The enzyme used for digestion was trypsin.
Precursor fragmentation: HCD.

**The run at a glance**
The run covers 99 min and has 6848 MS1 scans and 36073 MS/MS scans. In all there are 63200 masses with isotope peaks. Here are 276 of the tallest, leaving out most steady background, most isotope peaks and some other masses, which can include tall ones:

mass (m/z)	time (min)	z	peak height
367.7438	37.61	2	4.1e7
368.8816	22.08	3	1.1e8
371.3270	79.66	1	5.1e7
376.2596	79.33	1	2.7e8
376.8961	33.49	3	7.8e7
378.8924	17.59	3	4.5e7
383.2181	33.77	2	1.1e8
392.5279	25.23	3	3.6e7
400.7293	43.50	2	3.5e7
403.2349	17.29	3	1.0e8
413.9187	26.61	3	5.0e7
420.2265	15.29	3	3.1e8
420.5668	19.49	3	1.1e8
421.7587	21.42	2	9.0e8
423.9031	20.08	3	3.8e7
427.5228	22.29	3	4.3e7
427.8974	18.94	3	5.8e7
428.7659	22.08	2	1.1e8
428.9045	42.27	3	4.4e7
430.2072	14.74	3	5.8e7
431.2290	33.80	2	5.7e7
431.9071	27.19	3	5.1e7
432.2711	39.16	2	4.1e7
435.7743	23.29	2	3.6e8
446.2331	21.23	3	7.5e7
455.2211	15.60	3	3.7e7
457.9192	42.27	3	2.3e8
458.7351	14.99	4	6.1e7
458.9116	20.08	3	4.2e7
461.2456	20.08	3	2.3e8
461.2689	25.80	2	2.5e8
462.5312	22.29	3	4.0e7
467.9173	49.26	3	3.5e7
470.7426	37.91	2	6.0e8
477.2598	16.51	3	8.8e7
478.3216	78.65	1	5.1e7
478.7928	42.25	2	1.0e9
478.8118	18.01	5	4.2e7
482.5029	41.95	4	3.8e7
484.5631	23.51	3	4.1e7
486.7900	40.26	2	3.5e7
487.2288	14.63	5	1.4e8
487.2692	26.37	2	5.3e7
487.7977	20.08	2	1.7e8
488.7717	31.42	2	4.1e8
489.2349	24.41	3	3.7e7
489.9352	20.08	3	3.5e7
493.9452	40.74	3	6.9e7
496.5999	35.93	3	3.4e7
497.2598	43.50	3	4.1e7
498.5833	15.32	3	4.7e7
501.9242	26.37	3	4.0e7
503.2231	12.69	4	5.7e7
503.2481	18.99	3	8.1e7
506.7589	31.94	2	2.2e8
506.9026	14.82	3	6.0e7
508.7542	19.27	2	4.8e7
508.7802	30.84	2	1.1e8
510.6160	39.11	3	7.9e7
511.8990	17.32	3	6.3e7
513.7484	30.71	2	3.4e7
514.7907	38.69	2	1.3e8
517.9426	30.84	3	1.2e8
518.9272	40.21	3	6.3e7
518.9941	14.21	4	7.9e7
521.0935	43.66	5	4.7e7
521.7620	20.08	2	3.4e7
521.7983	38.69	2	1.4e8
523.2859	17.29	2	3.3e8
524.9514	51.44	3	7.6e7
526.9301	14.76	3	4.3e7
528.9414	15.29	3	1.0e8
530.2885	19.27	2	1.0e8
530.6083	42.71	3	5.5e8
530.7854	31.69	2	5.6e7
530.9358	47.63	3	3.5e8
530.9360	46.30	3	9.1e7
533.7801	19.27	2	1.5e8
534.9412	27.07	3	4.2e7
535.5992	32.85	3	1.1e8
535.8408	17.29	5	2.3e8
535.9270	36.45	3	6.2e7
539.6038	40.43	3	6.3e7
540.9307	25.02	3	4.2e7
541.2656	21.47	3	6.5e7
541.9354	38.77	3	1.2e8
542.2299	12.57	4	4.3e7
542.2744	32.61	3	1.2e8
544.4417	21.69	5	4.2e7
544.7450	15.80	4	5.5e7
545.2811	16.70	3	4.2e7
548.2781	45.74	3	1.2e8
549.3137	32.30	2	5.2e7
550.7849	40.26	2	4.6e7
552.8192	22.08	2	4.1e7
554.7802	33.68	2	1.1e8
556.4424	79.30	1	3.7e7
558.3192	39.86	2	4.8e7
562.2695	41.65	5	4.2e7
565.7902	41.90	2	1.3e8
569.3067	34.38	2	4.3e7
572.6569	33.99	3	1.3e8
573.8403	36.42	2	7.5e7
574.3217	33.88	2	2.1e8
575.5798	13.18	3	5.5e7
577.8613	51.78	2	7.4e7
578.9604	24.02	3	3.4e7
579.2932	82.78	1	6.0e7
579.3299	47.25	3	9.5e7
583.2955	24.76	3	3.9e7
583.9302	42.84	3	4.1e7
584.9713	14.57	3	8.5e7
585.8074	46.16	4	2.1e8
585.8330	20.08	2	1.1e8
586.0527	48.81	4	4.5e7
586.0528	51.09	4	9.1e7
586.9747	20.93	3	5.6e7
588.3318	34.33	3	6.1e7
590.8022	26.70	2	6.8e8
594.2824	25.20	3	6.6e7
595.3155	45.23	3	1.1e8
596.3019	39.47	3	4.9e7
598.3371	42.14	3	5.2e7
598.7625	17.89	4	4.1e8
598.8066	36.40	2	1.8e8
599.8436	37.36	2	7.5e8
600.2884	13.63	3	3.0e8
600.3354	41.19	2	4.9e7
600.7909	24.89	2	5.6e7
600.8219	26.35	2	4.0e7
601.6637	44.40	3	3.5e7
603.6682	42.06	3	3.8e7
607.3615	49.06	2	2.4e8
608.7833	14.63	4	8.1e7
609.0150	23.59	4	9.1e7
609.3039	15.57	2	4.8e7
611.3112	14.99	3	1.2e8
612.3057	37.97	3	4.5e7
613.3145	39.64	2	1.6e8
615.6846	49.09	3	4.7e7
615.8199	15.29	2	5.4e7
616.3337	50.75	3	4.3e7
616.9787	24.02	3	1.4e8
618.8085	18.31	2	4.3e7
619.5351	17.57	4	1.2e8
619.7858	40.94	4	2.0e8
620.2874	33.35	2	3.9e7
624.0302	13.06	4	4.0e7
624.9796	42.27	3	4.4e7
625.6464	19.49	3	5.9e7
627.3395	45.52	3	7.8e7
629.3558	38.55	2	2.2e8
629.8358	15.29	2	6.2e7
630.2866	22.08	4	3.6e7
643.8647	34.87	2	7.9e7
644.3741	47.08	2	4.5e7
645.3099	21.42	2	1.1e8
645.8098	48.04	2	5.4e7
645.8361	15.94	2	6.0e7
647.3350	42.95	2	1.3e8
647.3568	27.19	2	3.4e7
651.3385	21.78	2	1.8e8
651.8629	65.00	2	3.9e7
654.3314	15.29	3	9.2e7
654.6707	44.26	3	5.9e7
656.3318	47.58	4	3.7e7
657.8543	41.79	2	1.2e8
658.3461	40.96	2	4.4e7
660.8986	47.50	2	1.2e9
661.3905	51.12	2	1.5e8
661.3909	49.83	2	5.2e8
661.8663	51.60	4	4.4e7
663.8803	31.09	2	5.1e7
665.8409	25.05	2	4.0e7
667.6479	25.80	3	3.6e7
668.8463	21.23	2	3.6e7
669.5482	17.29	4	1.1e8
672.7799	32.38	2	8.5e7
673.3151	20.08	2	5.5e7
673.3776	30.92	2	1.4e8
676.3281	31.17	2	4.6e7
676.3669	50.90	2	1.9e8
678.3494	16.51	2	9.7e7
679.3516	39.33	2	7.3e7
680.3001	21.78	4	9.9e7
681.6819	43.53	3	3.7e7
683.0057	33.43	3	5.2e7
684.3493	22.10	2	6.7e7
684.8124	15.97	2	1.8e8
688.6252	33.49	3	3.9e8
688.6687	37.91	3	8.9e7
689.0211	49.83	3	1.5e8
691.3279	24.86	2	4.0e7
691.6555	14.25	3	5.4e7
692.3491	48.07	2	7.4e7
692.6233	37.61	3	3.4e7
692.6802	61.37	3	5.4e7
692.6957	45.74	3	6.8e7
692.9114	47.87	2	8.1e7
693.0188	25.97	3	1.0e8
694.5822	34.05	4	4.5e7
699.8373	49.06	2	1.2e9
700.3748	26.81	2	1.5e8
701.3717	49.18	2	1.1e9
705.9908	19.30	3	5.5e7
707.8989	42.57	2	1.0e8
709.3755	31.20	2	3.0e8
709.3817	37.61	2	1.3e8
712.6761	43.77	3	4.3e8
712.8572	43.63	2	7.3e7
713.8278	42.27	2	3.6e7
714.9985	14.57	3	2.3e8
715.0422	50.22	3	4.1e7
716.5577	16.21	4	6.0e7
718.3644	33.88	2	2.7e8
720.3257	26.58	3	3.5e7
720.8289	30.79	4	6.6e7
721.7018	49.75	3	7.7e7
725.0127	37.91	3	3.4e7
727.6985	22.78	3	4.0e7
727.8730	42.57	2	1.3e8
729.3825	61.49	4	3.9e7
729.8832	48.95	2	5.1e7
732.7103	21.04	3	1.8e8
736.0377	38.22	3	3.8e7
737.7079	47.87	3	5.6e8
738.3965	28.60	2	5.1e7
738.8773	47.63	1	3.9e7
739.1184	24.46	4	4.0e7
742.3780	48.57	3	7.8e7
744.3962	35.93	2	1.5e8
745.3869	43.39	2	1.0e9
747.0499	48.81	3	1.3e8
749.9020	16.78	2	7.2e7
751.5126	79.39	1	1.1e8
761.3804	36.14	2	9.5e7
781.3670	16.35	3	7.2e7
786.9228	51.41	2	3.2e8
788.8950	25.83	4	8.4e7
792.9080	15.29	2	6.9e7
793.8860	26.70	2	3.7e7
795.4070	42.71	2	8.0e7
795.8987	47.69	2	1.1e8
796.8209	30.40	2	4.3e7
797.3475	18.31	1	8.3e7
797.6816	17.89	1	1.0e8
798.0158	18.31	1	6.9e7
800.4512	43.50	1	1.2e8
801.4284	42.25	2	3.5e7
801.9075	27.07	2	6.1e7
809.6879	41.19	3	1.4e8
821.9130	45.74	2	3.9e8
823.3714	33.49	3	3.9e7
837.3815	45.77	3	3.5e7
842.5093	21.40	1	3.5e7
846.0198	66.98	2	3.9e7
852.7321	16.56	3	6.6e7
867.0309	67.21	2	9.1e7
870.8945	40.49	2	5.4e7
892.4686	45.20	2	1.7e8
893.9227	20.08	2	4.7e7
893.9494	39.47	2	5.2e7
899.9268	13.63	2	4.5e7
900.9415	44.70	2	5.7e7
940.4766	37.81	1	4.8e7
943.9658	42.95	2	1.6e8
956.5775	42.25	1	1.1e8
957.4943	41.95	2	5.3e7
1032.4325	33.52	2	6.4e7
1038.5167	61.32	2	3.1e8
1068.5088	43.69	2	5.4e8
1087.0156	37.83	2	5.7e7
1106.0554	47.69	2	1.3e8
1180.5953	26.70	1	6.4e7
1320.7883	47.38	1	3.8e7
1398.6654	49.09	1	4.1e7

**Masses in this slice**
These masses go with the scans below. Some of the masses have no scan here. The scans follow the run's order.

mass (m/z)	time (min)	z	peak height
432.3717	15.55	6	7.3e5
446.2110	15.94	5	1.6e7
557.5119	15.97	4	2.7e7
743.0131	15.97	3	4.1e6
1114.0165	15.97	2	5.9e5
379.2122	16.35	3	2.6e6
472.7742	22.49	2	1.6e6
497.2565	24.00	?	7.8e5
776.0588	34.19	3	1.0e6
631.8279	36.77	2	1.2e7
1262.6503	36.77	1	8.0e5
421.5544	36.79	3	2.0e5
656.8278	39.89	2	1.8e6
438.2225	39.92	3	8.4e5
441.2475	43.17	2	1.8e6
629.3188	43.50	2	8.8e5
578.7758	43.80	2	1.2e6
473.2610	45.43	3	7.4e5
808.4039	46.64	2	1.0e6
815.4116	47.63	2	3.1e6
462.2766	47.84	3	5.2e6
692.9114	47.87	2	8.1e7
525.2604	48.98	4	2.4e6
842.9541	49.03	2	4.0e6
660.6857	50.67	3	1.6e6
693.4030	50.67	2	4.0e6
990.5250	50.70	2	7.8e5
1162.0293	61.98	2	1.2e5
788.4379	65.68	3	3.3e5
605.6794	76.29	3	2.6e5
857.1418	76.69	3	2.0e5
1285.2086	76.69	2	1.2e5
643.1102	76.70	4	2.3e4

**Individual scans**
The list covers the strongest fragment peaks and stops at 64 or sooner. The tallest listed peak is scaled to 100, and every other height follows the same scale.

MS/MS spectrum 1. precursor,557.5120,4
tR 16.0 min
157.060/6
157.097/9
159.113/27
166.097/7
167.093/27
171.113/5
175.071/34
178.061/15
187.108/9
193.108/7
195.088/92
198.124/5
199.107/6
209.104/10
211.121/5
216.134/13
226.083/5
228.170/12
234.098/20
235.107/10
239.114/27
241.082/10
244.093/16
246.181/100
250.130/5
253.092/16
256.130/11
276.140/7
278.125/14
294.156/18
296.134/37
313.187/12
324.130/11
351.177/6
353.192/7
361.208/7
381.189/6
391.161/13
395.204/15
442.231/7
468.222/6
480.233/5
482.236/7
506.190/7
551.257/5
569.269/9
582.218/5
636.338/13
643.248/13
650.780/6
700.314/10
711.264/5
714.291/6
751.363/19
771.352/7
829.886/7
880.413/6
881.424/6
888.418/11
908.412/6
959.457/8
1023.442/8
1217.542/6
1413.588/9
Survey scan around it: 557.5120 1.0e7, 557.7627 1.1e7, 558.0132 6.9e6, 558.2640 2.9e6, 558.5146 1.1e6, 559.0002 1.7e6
Peak assignments:
246.181	y2 +VK
361.208	y3 +D
636.338	y5 +FQ
751.363	y6 +D
888.418	y7 +H
959.457	y8 +A
480.233	y8++
1217.542	y10 +EE
829.886	y14++
880.413	y15++ +T
175.071	b2 +SS
468.222	b5 +VGH
569.269	b6 +T
228.170	y2-H2O
157.060	b2-H2O
256.130	b3-H2O
551.257	b6-H2O
278.125	internal GHT-H2O
294.156	internal VGH
296.134	internal GHT
313.187	internal PSK
324.130	internal AHD
381.189	internal SVGH
391.161	internal DFQ
395.204	internal VGHT
442.231	internal PSKE
506.190	internal DFQD
700.314	internal PSKEEE
Best match: SSVGHTPSKEEEAHDFQDVK
Match confidence: almost certain, 99%

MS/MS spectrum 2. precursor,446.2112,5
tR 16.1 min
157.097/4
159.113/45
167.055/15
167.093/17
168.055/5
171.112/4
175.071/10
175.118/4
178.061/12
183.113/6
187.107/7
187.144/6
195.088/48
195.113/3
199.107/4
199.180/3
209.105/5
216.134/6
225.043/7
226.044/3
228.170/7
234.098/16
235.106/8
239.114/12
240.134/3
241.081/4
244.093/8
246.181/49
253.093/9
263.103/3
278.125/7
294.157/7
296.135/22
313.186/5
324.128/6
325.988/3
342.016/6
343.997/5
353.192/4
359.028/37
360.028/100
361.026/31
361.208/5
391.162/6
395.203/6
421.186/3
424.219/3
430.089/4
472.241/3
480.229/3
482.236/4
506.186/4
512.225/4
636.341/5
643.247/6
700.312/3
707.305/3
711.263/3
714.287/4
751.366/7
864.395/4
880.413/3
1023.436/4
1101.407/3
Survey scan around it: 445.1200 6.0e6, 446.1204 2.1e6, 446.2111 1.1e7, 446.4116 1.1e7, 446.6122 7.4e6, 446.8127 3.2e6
The same neutral mass as scan 1, in a different charge state and at about the same time. Recurring here: scan 1's b2, y2, y3, y5, y6, y8++ and y15++.
Peak assignments:
246.181	y2 +VK
361.208	y3 +D
636.341	y5 +FQ
751.366	y6 +D
480.229	y8++ +AH
880.413	y15++
175.071	b2 +SS
228.170	y2-H2O
472.241	y4-NH3
Best match: SSVGHTPSKEEEAHDFQDVK
Match confidence: highly likely, 90%

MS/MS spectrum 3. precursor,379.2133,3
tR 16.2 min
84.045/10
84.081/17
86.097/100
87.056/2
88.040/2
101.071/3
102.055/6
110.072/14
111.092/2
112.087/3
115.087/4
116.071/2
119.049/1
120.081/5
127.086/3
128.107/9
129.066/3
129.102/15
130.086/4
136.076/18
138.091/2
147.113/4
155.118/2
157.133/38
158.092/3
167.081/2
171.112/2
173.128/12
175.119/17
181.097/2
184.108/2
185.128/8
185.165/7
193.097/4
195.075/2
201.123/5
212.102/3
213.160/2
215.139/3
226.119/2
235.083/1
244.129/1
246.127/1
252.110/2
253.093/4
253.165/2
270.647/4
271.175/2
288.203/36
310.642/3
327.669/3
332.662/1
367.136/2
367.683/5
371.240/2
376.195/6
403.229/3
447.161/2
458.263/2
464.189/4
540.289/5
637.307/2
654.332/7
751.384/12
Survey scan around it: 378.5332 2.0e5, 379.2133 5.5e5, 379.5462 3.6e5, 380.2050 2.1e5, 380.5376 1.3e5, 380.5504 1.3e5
Peak assignments:
175.119	y1 +R
288.203	y2 +I
403.229	y3 +D
540.289	y4 +H
270.647	y4++
654.332	y5 +N
327.669	y5++
751.384	y6 +P
376.195	y6++
185.128	b2 +AL
158.092	y1-NH3
271.175	y2-NH3
637.307	y5-NH3
367.683	y6-NH3++
157.133	a2
173.128	internal VT-CO
184.108	internal PN-CO
185.165	internal LV-CO
201.123	internal VT
212.102	internal PN
213.160	internal LV
252.110	internal NH
253.093	internal HD
367.136	internal NHD
464.189	internal PNHD
86.097	imm L/I
87.056	imm N
88.040	imm D
110.072	imm H
112.087	imm R-NH3
Best match: ALVTPNHDIR
Match confidence: almost certain, 99%

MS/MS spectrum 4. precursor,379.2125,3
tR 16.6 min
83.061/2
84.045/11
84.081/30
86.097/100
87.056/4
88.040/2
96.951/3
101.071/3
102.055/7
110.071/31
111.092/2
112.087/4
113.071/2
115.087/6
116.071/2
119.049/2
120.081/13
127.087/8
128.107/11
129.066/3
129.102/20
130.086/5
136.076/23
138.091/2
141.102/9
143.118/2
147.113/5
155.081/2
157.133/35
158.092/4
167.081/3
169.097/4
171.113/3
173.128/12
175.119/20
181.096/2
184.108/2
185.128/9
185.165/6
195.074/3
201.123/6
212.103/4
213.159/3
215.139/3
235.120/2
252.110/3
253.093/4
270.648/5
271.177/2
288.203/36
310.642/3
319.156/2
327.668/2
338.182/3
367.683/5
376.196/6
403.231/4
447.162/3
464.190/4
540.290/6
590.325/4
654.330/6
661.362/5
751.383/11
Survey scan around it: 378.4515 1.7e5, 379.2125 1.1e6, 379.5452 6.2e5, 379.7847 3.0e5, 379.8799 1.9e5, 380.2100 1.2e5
The same precursor as scan 3 and at about the same time. The peaks in common include scan 3's y2, y3, y4, y4++, y5, y5++, y6 and y6++.
Peak assignments:
175.119	y1 +R
288.203	y2 +I
403.231	y3 +D
540.290	y4 +H
270.648	y4++
654.330	y5 +N
327.668	y5++
751.383	y6 +P
376.196	y6++
185.128	b2 +AL
158.092	y1-NH3
271.177	y2-NH3
319.156	y5-NH3++
367.683	y6-NH3++
157.133	a2
173.128	internal VT-CO
184.108	internal PN-CO
185.165	internal LV-CO
201.123	internal VT
212.103	internal PN
213.159	internal LV
252.110	internal NH
253.093	internal HD
464.190	internal PNHD
86.097	imm L/I
87.056	imm N
88.040	imm D
110.071	imm H
112.087	imm R-NH3
Best match: ALVTPNHDIR
Match confidence: almost certain, 99%

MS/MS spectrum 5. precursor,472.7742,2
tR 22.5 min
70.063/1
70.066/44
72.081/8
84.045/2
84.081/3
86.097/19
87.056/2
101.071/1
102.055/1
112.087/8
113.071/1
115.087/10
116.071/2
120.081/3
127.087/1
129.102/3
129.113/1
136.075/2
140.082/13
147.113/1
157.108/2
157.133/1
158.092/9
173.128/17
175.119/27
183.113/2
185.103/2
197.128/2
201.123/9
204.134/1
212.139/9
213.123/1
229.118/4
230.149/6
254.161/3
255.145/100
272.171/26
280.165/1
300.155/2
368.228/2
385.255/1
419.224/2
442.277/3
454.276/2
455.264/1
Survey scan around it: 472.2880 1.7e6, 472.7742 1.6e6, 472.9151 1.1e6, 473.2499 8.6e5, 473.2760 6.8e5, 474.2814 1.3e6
Peak assignments:
147.113	y1 +K
204.134	y2 +G
419.224	y4 +SQ
229.118	b2 +LD
300.155	b3 +A
129.102	y1-H2O
201.123	a2
84.045	imm Q-NH3
84.081	imm K-NH3
86.097	imm L/I
101.071	imm Q
Best match: LDALLSQGK
Match confidence: highly likely, 90%

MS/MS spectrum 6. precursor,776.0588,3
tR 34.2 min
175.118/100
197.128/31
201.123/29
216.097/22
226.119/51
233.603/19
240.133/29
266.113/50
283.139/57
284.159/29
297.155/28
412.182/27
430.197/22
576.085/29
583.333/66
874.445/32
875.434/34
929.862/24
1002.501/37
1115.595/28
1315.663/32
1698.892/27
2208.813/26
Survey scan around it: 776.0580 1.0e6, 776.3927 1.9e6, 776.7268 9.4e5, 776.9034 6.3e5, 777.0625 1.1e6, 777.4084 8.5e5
Peak assignments: no assignments
Best match: no confident match

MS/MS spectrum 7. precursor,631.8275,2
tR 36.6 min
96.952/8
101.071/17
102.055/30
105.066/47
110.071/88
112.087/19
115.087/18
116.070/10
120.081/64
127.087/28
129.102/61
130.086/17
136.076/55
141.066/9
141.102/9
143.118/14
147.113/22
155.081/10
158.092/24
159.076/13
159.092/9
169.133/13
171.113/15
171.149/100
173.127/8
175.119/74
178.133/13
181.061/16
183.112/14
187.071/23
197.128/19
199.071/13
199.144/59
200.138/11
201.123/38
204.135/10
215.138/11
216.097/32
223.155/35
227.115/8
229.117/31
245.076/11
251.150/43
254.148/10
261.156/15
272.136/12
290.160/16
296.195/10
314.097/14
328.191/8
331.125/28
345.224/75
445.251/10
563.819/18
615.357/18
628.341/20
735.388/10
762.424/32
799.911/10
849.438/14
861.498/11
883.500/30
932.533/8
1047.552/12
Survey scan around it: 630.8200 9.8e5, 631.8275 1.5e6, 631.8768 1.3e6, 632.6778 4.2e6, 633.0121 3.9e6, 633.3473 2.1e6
Peak assignments:
175.119	y1 +R
445.251	y4 +GVN
615.357	y6 +GL
762.424	y7 +F
861.498	y8 +V
932.533	y9 +A
1047.552	y10 +D
216.097	b2 +SQ
331.125	b3 +D
158.092	y1-NH3
272.136	y2-NH3
199.071	b2-NH3
314.097	b3-NH3
101.071	imm Q
112.087	imm R-NH3
120.081	imm F
Best match: SQDAVFGLGVNR
Match confidence: almost certain, 99%

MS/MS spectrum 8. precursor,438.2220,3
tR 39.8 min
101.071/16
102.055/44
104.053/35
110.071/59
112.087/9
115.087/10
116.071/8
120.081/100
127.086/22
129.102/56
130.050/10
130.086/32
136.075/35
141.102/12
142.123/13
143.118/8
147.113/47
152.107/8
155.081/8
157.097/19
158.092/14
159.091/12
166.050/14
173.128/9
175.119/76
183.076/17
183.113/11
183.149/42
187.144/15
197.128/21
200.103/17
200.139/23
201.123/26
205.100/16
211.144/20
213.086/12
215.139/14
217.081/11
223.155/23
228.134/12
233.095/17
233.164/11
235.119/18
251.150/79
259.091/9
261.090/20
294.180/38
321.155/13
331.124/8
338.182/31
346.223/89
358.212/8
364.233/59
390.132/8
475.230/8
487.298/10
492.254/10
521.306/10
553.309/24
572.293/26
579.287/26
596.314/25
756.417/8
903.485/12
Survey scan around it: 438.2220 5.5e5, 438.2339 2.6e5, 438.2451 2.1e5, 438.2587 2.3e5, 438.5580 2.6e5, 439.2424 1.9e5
Peak assignments:
175.119	y1 +R
338.182	y2 +Y
596.314	y4 +SK(carb)
215.139	b2 +LT
158.092	y1-NH3
321.155	y2-NH3
492.254	y3-NH3
579.287	y4-NH3
197.128	b2-H2O
187.144	a2
390.132	internal MEE
102.055	imm E
104.053	imm M
112.087	imm R-NH3
136.075	imm Y
Best match: LTMEEISK(carb)YR
Match confidence: highly likely, 90%

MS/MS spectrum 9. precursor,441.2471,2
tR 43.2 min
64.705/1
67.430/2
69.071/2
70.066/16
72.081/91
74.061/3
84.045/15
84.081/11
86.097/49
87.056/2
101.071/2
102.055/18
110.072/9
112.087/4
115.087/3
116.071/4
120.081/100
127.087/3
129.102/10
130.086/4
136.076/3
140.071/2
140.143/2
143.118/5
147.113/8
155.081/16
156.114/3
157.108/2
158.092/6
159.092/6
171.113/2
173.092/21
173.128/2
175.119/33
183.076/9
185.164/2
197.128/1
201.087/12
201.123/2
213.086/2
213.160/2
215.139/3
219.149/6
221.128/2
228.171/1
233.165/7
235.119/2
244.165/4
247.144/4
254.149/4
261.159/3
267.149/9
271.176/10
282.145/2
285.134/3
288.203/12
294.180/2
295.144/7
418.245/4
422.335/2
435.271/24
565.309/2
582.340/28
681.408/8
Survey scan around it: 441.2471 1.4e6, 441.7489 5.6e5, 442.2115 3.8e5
Peak assignments:
175.119	y1 +R
288.203	y2 +L
435.271	y3 +F
582.340	y4 +F
681.408	y5 +V
201.087	b2 +EA
157.108	y1-H2O
158.092	y1-NH3
271.176	y2-NH3
418.245	y3-NH3
565.309	y4-NH3
183.076	b2-H2O
282.145	b3-H2O
102.055	a1
173.092	a2
143.118	internal AV-CO
171.113	internal AV
219.149	internal VF-CO
233.165	internal FL-CO
247.144	internal VF
261.159	internal FL
267.149	internal FF-CO
295.144	internal FF
72.081	imm V
84.045	imm E-H2O
86.097	imm L/I
112.087	imm R-NH3
120.081	imm F
Best match: EAVFFLR
Match confidence: almost certain, 99%

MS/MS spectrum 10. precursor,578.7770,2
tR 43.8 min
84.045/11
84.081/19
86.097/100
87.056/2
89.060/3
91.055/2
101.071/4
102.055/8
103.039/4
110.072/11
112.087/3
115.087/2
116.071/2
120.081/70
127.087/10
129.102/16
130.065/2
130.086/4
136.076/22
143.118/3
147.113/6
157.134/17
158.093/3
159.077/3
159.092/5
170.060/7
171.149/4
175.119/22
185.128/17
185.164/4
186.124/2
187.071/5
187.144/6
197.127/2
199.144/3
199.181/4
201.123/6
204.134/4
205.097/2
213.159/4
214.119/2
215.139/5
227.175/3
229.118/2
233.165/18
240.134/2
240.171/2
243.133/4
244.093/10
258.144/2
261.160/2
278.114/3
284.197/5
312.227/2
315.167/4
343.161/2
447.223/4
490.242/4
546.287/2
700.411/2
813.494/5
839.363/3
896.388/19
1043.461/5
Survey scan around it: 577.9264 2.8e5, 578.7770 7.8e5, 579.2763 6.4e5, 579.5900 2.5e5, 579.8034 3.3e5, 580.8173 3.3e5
Peak assignments:
175.119	y1 +R
490.242	y3 +WE
839.363	y6 +GYE
896.388	y7 +G
1043.461	y8 +F
261.160	b2 +LF
158.093	y1-NH3
233.165	a2
205.097	internal FG
278.114	internal GGY
84.045	imm E-H2O
86.097	imm L/I
102.055	imm E
112.087	imm R-NH3
120.081	imm F
136.076	imm Y
159.092	imm W
Best match: LFGGYEWER
Match confidence: highly likely, 95%

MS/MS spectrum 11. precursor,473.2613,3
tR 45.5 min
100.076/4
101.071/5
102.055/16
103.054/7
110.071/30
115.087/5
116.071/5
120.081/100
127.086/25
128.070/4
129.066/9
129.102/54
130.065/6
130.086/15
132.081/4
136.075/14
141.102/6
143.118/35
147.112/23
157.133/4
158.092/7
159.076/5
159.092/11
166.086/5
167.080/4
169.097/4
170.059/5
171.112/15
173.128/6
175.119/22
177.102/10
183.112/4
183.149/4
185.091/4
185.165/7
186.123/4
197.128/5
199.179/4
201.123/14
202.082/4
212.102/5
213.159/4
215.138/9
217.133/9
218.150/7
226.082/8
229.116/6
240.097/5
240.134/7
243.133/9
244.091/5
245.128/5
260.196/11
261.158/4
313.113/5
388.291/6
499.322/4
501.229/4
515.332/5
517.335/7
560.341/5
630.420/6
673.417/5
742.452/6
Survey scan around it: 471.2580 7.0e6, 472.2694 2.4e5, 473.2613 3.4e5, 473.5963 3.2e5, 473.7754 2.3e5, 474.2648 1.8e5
Peak assignments: no assignments
Best match: no reliable match

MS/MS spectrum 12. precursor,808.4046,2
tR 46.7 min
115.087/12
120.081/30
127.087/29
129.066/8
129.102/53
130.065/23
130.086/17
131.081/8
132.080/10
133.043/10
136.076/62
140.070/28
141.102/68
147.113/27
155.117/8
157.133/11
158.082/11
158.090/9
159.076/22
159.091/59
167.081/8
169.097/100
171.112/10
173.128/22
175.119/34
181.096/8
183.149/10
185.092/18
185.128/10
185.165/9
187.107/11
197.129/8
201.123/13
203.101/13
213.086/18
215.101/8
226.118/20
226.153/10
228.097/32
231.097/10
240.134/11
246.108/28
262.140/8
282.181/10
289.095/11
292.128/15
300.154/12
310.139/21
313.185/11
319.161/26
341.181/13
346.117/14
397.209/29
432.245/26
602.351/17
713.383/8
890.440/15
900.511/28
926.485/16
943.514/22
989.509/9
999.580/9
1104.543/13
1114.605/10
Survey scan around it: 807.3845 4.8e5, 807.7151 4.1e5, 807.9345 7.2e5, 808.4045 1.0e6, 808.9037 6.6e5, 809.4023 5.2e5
Peak assignments:
147.113	y1 +K
262.140	y2 +D
319.161	y3 +G
432.245	y4 +L
602.351	y6 +GL
890.440	y8 +C(cam)Q
989.509	y9 +V
1104.543	y10 +D
231.097	b2 +ET
129.102	y1-H2O
130.086	y1-NH3
713.383	y7-NH3
213.086	b2-H2O
310.139	b3-H2O
203.101	a2
300.154	a3
133.043	imm C(cam)
Best match: ETPAIDVC(cam)QGLLGDK
Match confidence: almost certain, 99%

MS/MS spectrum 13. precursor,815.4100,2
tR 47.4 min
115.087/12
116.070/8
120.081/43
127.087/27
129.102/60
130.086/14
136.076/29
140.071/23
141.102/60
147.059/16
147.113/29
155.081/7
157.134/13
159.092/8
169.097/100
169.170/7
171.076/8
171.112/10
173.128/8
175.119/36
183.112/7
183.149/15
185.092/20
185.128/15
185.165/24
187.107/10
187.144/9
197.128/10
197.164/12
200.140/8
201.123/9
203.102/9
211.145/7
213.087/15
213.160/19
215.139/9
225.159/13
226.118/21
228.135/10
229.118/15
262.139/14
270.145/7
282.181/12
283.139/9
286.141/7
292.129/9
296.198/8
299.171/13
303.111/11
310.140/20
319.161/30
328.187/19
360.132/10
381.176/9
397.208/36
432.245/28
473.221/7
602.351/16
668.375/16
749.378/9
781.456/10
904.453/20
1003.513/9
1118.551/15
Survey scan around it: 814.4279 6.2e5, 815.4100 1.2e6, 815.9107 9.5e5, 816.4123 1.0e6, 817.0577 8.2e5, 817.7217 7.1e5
Relative to scan 12, this peptide measures about 14.01 Da heavier. Shared peaks include scan 12's y1, y2, y3, y4 and y6. Shifted by that mass: scan 12's y8 to 904.453, y10 to 1118.551.
Peak assignments:
147.113	y1 +K
262.139	y2 +D
319.161	y3 +G
432.245	y4 +L
602.351	y6 +GL
904.453	y8 +C(pam)Q
1118.551	y10 +DV
129.102	y1-H2O
130.086	y1-NH3
213.087	b2-H2O
310.140	b3-H2O
381.176	b4-H2O
203.102	a2
270.145	internal TPA
282.181	internal PAI
286.141	internal LGD
299.171	internal QGL
328.187	internal IDV
360.132	internal C(pam)QG
397.208	internal PAID
473.221	internal C(pam)QGL
Best match: ETPAIDVC(pam)QGLLGDK
Match confidence: more likely than not, 75%

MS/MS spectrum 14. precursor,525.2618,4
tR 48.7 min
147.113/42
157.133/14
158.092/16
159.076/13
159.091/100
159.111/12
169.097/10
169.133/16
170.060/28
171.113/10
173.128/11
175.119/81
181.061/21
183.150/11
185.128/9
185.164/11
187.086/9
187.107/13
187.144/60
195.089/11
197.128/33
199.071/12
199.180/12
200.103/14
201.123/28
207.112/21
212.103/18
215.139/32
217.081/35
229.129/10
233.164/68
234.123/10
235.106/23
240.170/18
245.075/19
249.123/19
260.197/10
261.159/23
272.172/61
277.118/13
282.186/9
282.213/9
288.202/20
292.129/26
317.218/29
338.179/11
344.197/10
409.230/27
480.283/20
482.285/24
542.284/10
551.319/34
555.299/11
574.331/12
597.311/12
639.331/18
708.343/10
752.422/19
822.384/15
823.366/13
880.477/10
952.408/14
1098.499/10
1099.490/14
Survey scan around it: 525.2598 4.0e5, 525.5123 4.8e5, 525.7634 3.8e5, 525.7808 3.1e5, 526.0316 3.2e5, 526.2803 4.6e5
Peak assignments:
147.113	y1 +K
260.197	y2 +I
317.218	y3 +G
159.111	y3++
480.283	y4 +Y
551.319	y5 +A
245.075	b2 +DE
217.081	a2
Best match: DENFGHLK(cam)SSDFLAYGIK
Match confidence: less likely, 20%
Lower-ranked matches: DENFGH(cam)LKSSDFLAYGIK [less likely, 15%]
The peaks do not settle the modification site.

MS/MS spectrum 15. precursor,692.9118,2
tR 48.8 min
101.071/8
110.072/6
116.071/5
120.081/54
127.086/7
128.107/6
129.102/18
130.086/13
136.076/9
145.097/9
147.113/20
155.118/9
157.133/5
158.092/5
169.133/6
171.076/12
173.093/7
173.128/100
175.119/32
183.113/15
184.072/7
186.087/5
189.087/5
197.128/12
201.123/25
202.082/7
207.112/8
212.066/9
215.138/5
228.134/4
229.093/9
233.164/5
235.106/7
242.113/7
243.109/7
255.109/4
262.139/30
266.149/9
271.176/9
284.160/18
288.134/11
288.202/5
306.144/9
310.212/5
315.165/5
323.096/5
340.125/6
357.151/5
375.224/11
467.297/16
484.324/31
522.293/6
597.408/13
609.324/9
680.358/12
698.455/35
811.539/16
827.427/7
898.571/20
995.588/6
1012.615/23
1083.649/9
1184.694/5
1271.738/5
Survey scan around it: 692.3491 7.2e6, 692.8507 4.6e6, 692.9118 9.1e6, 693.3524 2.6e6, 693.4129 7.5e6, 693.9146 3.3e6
Peak assignments:
175.119	y1 +R
288.202	y2 +L
484.324	y4 +PV
597.408	y5 +L
698.455	y6 +T
811.539	y7 +L
898.571	y8 +S
1012.615	y9 +N
1083.649	y10 +A
1184.694	y11 +T
1271.738	y12 +S
201.123	b2 +IS
158.092	y1-NH3
271.176	y2-NH3
467.297	y4-NH3
995.588	y9-NH3
183.113	b2-H2O
284.160	b3-H2O
173.128	a2
145.097	internal TA-CO
169.133	internal PV-CO
171.076	internal ST-H2O
173.093	internal TA
184.072	internal NS-H2O
186.087	internal AN
189.087	internal ST
197.128	internal PV
202.082	internal NS
215.138	internal LT
310.212	internal LPV
Best match: ISTANSLTLPVLR
Match confidence: almost certain, 99%
Apparently also in the isolation window: SLNNQFASFIDK (2+), giving y1 147.113, y2 262.139, b3 315.165, y3 375.224, y4 522.293, y5 609.324, y6 680.358, y7 827.427

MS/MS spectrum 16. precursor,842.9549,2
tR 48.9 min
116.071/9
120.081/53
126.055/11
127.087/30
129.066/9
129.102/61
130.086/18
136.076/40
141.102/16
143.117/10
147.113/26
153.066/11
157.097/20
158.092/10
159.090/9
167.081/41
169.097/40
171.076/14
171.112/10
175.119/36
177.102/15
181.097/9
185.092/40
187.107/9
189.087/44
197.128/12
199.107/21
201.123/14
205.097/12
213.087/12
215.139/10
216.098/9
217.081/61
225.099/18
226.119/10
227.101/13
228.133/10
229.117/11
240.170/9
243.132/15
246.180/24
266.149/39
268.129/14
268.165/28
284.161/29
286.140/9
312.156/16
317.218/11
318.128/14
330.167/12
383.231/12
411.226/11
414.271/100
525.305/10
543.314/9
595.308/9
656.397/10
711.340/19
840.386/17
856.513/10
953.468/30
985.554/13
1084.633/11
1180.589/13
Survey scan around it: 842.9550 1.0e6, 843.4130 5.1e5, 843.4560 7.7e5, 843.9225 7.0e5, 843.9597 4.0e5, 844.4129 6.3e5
Peak assignments:
147.113	y1 +K
246.180	y2 +V
317.218	y3 +A
414.271	y4 +P
543.314	y5 +E
656.397	y6 +L
856.513	y8 +TV
985.554	y9 +E
1084.633	y10 +V
217.081	b2 +SE
318.128	b3 +T
129.102	y1-H2O
130.086	y1-NH3
525.305	y5-H2O
189.087	a2
266.149	internal PSV-H2O
268.129	internal TPS-H2O
268.165	internal PAV
284.161	internal PSV
286.140	internal TPS
312.156	internal VET-H2O
330.167	internal VET
383.231	internal PSVV
411.226	internal LEPA
Best match: SETPSVVETVLEPAVK
Match confidence: almost certain, 99%

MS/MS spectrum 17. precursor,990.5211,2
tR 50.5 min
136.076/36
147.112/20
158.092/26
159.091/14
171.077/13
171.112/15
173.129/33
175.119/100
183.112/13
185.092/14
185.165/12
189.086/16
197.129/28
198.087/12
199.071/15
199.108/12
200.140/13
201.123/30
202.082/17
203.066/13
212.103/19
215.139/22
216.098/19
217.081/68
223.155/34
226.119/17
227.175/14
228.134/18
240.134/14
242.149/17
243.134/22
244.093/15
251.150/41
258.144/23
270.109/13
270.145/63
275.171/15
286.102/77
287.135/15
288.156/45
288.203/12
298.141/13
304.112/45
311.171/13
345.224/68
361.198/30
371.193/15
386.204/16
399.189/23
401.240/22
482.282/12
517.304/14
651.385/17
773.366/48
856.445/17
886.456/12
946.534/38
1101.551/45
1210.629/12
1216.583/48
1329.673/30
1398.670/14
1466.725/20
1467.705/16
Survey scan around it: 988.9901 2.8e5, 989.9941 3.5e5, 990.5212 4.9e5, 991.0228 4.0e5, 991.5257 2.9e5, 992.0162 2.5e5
Peak assignments:
175.119	y1 +R
345.224	y3 +IG
856.445	y8
1101.551	y11 +GTS
1216.583	y12 +D
1329.673	y13 +I
1466.725	y14 +H
288.156	b3 +SSL
401.240	b4 +L
651.385	b6 +LH
158.092	y1-NH3
270.145	b3-H2O
Best match: SSLLLHIDGTSPVAEDIGR
Match confidence: almost certain, 98%

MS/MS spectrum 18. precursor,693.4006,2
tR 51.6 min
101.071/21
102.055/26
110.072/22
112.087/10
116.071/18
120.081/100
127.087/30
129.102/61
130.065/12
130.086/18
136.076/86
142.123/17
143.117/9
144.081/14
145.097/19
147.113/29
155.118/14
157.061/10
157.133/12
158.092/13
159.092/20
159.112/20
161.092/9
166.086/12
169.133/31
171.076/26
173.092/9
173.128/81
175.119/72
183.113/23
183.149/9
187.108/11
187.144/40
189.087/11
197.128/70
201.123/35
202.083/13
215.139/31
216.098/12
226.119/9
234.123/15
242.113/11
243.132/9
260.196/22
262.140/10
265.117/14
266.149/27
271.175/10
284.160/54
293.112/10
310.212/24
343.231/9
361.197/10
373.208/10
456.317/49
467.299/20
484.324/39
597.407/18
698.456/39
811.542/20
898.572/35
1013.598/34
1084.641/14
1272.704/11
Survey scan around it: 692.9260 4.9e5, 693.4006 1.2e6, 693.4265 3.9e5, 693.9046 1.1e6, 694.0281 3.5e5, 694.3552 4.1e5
Against scan 15, the neutral mass is about 0.98 Da heavier. Recurring here: scan 15's b2, y1, y4, y5, y6, y7 and y8. Shifted by that mass: scan 15's y9 to 1013.598, y10 to 1084.641, y12 to 1272.704.
Peak assignments:
175.119	y1 +R
484.324	y4 +PVL
597.407	y5 +L
698.456	y6 +T
811.542	y7 +L
898.572	y8 +S
1013.598	y9 +N(deam)
1084.641	y10 +A
1272.704	y12 +ST
201.123	b2 +IS
373.208	b4 +TA
158.092	y1-NH3
271.175	y2-NH3
467.299	y4-NH3
183.113	b2-H2O
284.160	b3-H2O
173.128	a2
310.212	internal LPV
112.087	imm R-NH3
Best match: ISTAN(deam)SLTLPVLR
Match confidence: almost certain, 99%

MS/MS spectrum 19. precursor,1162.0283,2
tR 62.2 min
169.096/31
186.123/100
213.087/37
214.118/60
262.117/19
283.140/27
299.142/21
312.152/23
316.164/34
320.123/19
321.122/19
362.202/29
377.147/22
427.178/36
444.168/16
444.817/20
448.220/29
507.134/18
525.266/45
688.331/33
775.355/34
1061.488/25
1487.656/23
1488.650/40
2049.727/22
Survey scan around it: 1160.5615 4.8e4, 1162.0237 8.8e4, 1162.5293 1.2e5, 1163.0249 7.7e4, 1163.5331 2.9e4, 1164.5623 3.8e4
Peak assignments:
362.202	y4
525.266	y5 +Y
688.331	y6 +Y
775.355	y7 +S
1061.488	y10 +ATN
1487.656	y14
214.118	b2 +NV
186.123	a2
213.087	internal PD
312.152	internal PDV
320.123	internal FGD
377.147	internal FGDG
427.178	internal PDVD
1488.650	y14 isotope
Best match: NVFGDGVFPDVDATNSYYGGTK
Match confidence: highly likely, 90%

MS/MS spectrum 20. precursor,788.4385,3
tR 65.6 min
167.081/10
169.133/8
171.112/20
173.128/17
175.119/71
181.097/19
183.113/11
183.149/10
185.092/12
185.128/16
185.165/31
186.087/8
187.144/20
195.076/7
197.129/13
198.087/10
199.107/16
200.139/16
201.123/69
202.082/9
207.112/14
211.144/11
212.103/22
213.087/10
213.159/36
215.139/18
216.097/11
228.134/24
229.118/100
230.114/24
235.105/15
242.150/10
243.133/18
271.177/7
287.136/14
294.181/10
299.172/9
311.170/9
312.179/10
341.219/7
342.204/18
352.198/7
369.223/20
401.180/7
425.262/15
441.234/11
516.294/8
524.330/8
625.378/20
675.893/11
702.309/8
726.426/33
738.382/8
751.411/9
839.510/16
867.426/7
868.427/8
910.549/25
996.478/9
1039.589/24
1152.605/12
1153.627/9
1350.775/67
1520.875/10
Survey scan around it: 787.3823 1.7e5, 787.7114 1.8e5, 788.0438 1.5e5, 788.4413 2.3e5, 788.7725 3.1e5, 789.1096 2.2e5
Peak assignments:
175.119	y1 +R
312.179	y2 +H
425.262	y3 +L
524.330	y4 +V
625.378	y5 +T
726.426	y6 +T
839.510	y7 +L
910.549	y8 +A
1039.589	y9 +E
1350.775	y12 +PTL
675.893	y12++
1520.875	y14 +GL
229.118	b2 +VE
342.204	b3 +L
201.123	a2
171.112	internal GL
181.097	internal PT-H2O
183.149	internal LP-CO
185.128	internal LA
185.165	internal VL-CO
186.087	internal QG
187.144	internal TL-CO
197.129	internal TL-H2O
198.087	internal NT-H2O
199.107	internal PT
202.082	internal SN
211.144	internal LP
212.103	internal TQ-H2O
213.159	internal VL
215.139	internal TL
216.097	internal NT
230.114	internal TQ
243.133	internal EL
287.136	internal TQG
299.172	internal QGL
401.180	internal NTQG
441.234	internal PTLE
Best match: VELASNTQGLPTLEALTTVLHR
Match confidence: almost certain, 99%

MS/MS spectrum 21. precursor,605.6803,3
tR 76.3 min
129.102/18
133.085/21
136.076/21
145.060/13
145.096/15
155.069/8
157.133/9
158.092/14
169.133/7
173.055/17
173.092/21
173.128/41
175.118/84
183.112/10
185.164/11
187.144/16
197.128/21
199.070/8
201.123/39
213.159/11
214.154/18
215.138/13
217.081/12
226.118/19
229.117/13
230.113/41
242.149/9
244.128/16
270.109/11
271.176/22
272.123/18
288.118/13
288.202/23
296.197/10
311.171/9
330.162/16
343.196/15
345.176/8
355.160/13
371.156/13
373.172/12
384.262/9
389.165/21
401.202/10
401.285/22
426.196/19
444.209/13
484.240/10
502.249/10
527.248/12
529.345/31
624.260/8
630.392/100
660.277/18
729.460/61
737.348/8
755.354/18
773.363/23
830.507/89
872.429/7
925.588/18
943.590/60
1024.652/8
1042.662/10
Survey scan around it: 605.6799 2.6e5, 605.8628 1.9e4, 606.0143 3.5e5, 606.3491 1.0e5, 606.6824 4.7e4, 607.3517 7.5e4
Peak assignments:
175.118	y1 +R
288.202	y2 +L
401.285	y3 +I
529.345	y4 +Q
630.392	y5 +T
729.460	y6 +V
830.507	y7 +T
943.590	y8 +L
1042.662	y9 +V
173.055	b2 +(fo)-SG
272.123	b3 +V
373.172	b4 +T
444.209	b5 +A
660.277	b7 +TD
773.363	b8 +L
872.429	b9 +V
158.092	y1-NH3
271.176	y2-NH3
384.262	y3-NH3
925.588	y8-H2O
1024.652	y9-H2O
355.160	b4-H2O
426.196	b5-H2O
527.248	b6-H2O
755.354	b8-H2O
145.060	a2
244.128	a3
345.176	a4
145.096	internal TA-CO
173.092	internal TA
173.128	internal VT-CO
183.112	internal VT-H2O
185.164	internal LV-CO
187.144	internal LT-CO
197.128	internal LT-H2O
199.070	internal TD-H2O
201.123	internal VT
213.159	internal LV
214.154	internal QI-CO
215.138	internal LT
217.081	internal TD
229.117	internal DL
230.113	internal TQ
242.149	internal QI
270.109	internal ATD-H2O
288.118	internal ATD
343.196	internal TQI
389.165	internal TATD
401.202	internal ATDL
Best match: (fo)-SGVTATDLVLTVTQILR
Match confidence: more likely than not, 80%

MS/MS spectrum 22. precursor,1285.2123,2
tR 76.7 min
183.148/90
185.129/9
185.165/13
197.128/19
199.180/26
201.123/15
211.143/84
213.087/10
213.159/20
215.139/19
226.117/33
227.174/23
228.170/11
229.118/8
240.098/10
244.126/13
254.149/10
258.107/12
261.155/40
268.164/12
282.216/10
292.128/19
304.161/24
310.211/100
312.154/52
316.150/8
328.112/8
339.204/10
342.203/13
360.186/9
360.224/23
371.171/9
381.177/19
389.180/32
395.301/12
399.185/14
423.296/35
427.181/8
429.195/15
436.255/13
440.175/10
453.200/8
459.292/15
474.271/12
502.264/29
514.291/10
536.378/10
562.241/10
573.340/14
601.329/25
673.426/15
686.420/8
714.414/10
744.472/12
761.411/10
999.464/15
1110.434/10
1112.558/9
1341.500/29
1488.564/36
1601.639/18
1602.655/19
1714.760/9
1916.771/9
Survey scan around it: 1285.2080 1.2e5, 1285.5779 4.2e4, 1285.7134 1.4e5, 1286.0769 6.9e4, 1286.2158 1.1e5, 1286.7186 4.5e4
Peak assignments:
261.155	y2 +NK
360.224	y3 +V
459.292	y4 +V
673.426	y6 +TL
292.128	b3 +SGF
389.180	b4 +P
502.264	b5 +I
601.329	b6 +V
714.414	b7 +I
244.126	y2-NH3
371.171	b4-H2O
474.271	a5
573.340	a6
686.420	a7
Best match: SGFPIVIIAEDIEQEALATLVVNK
Match confidence: highly likely, 90%

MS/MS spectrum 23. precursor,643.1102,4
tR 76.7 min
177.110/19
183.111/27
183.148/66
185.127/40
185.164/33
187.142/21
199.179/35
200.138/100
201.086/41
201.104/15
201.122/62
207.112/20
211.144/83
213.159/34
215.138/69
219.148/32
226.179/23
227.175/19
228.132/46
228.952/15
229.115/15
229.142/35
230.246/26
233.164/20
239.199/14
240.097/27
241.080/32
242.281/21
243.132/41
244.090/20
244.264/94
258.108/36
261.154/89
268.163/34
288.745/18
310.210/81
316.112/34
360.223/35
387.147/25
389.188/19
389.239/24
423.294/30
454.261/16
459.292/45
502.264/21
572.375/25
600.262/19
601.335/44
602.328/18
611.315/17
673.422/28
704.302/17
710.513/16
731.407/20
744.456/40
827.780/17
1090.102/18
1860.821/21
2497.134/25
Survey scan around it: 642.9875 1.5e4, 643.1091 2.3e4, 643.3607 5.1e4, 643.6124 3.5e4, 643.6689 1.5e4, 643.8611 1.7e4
The same neutral mass as scan 22, in a different charge state and at about the same time. The peaks in common include scan 22's b5, b6, y2, y3, y4 and y6.
Peak assignments:
261.154	y2 +NK
360.223	y3 +V
459.292	y4 +V
572.375	y5 +L
673.422	y6 +T
744.456	y7 +A
502.264	b5
601.335	b6 +V
Best match: SGFPIVIIAEDIEQEALATLVVNK
Match confidence: highly likely, 90%

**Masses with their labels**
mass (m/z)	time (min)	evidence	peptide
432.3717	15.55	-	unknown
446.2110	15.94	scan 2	SSVGHTPSKEEEAHDFQDVK
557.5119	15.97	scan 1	SSVGHTPSKEEEAHDFQDVK
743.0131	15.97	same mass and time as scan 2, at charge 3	SSVGHTPSKEEEAHDFQDVK
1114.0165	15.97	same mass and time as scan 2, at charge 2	SSVGHTPSKEEEAHDFQDVK
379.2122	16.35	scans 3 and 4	ALVTPNHDIR
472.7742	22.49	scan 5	LDALLSQGK
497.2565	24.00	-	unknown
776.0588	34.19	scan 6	unknown
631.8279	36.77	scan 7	SQDAVFGLGVNR
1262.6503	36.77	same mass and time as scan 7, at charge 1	SQDAVFGLGVNR
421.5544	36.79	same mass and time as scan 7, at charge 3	SQDAVFGLGVNR
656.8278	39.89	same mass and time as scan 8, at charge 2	LTMEEISK(carb)YR
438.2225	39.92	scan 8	LTMEEISK(carb)YR
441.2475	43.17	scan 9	EAVFFLR
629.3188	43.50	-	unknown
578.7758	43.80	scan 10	LFGGYEWER
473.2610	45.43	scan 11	unknown
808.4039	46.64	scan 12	ETPAIDVC(cam)QGLLGDK
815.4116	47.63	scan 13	ETPAIDVC(pam)QGLLGDK (uncertain)
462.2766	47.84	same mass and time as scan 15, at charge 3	ISTANSLTLPVLR
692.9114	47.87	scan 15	ISTANSLTLPVLR
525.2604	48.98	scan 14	DENFGHLK(cam)SSDFLAYGIK (only a guess)
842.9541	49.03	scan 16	SETPSVVETVLEPAVK
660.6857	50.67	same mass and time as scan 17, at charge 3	SSLLLHIDGTSPVAEDIGR
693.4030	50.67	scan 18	ISTAN(deam)SLTLPVLR
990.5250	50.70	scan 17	SSLLLHIDGTSPVAEDIGR
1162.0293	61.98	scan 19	NVFGDGVFPDVDATNSYYGGTK
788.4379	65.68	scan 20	VELASNTQGLPTLEALTTVLHR
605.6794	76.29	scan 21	(fo)-SGVTATDLVLTVTQILR (uncertain)
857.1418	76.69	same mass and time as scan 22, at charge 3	SGFPIVIIAEDIEQEALATLVVNK
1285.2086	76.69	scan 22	SGFPIVIIAEDIEQEALATLVVNK
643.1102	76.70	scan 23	SGFPIVIIAEDIEQEALATLVVNK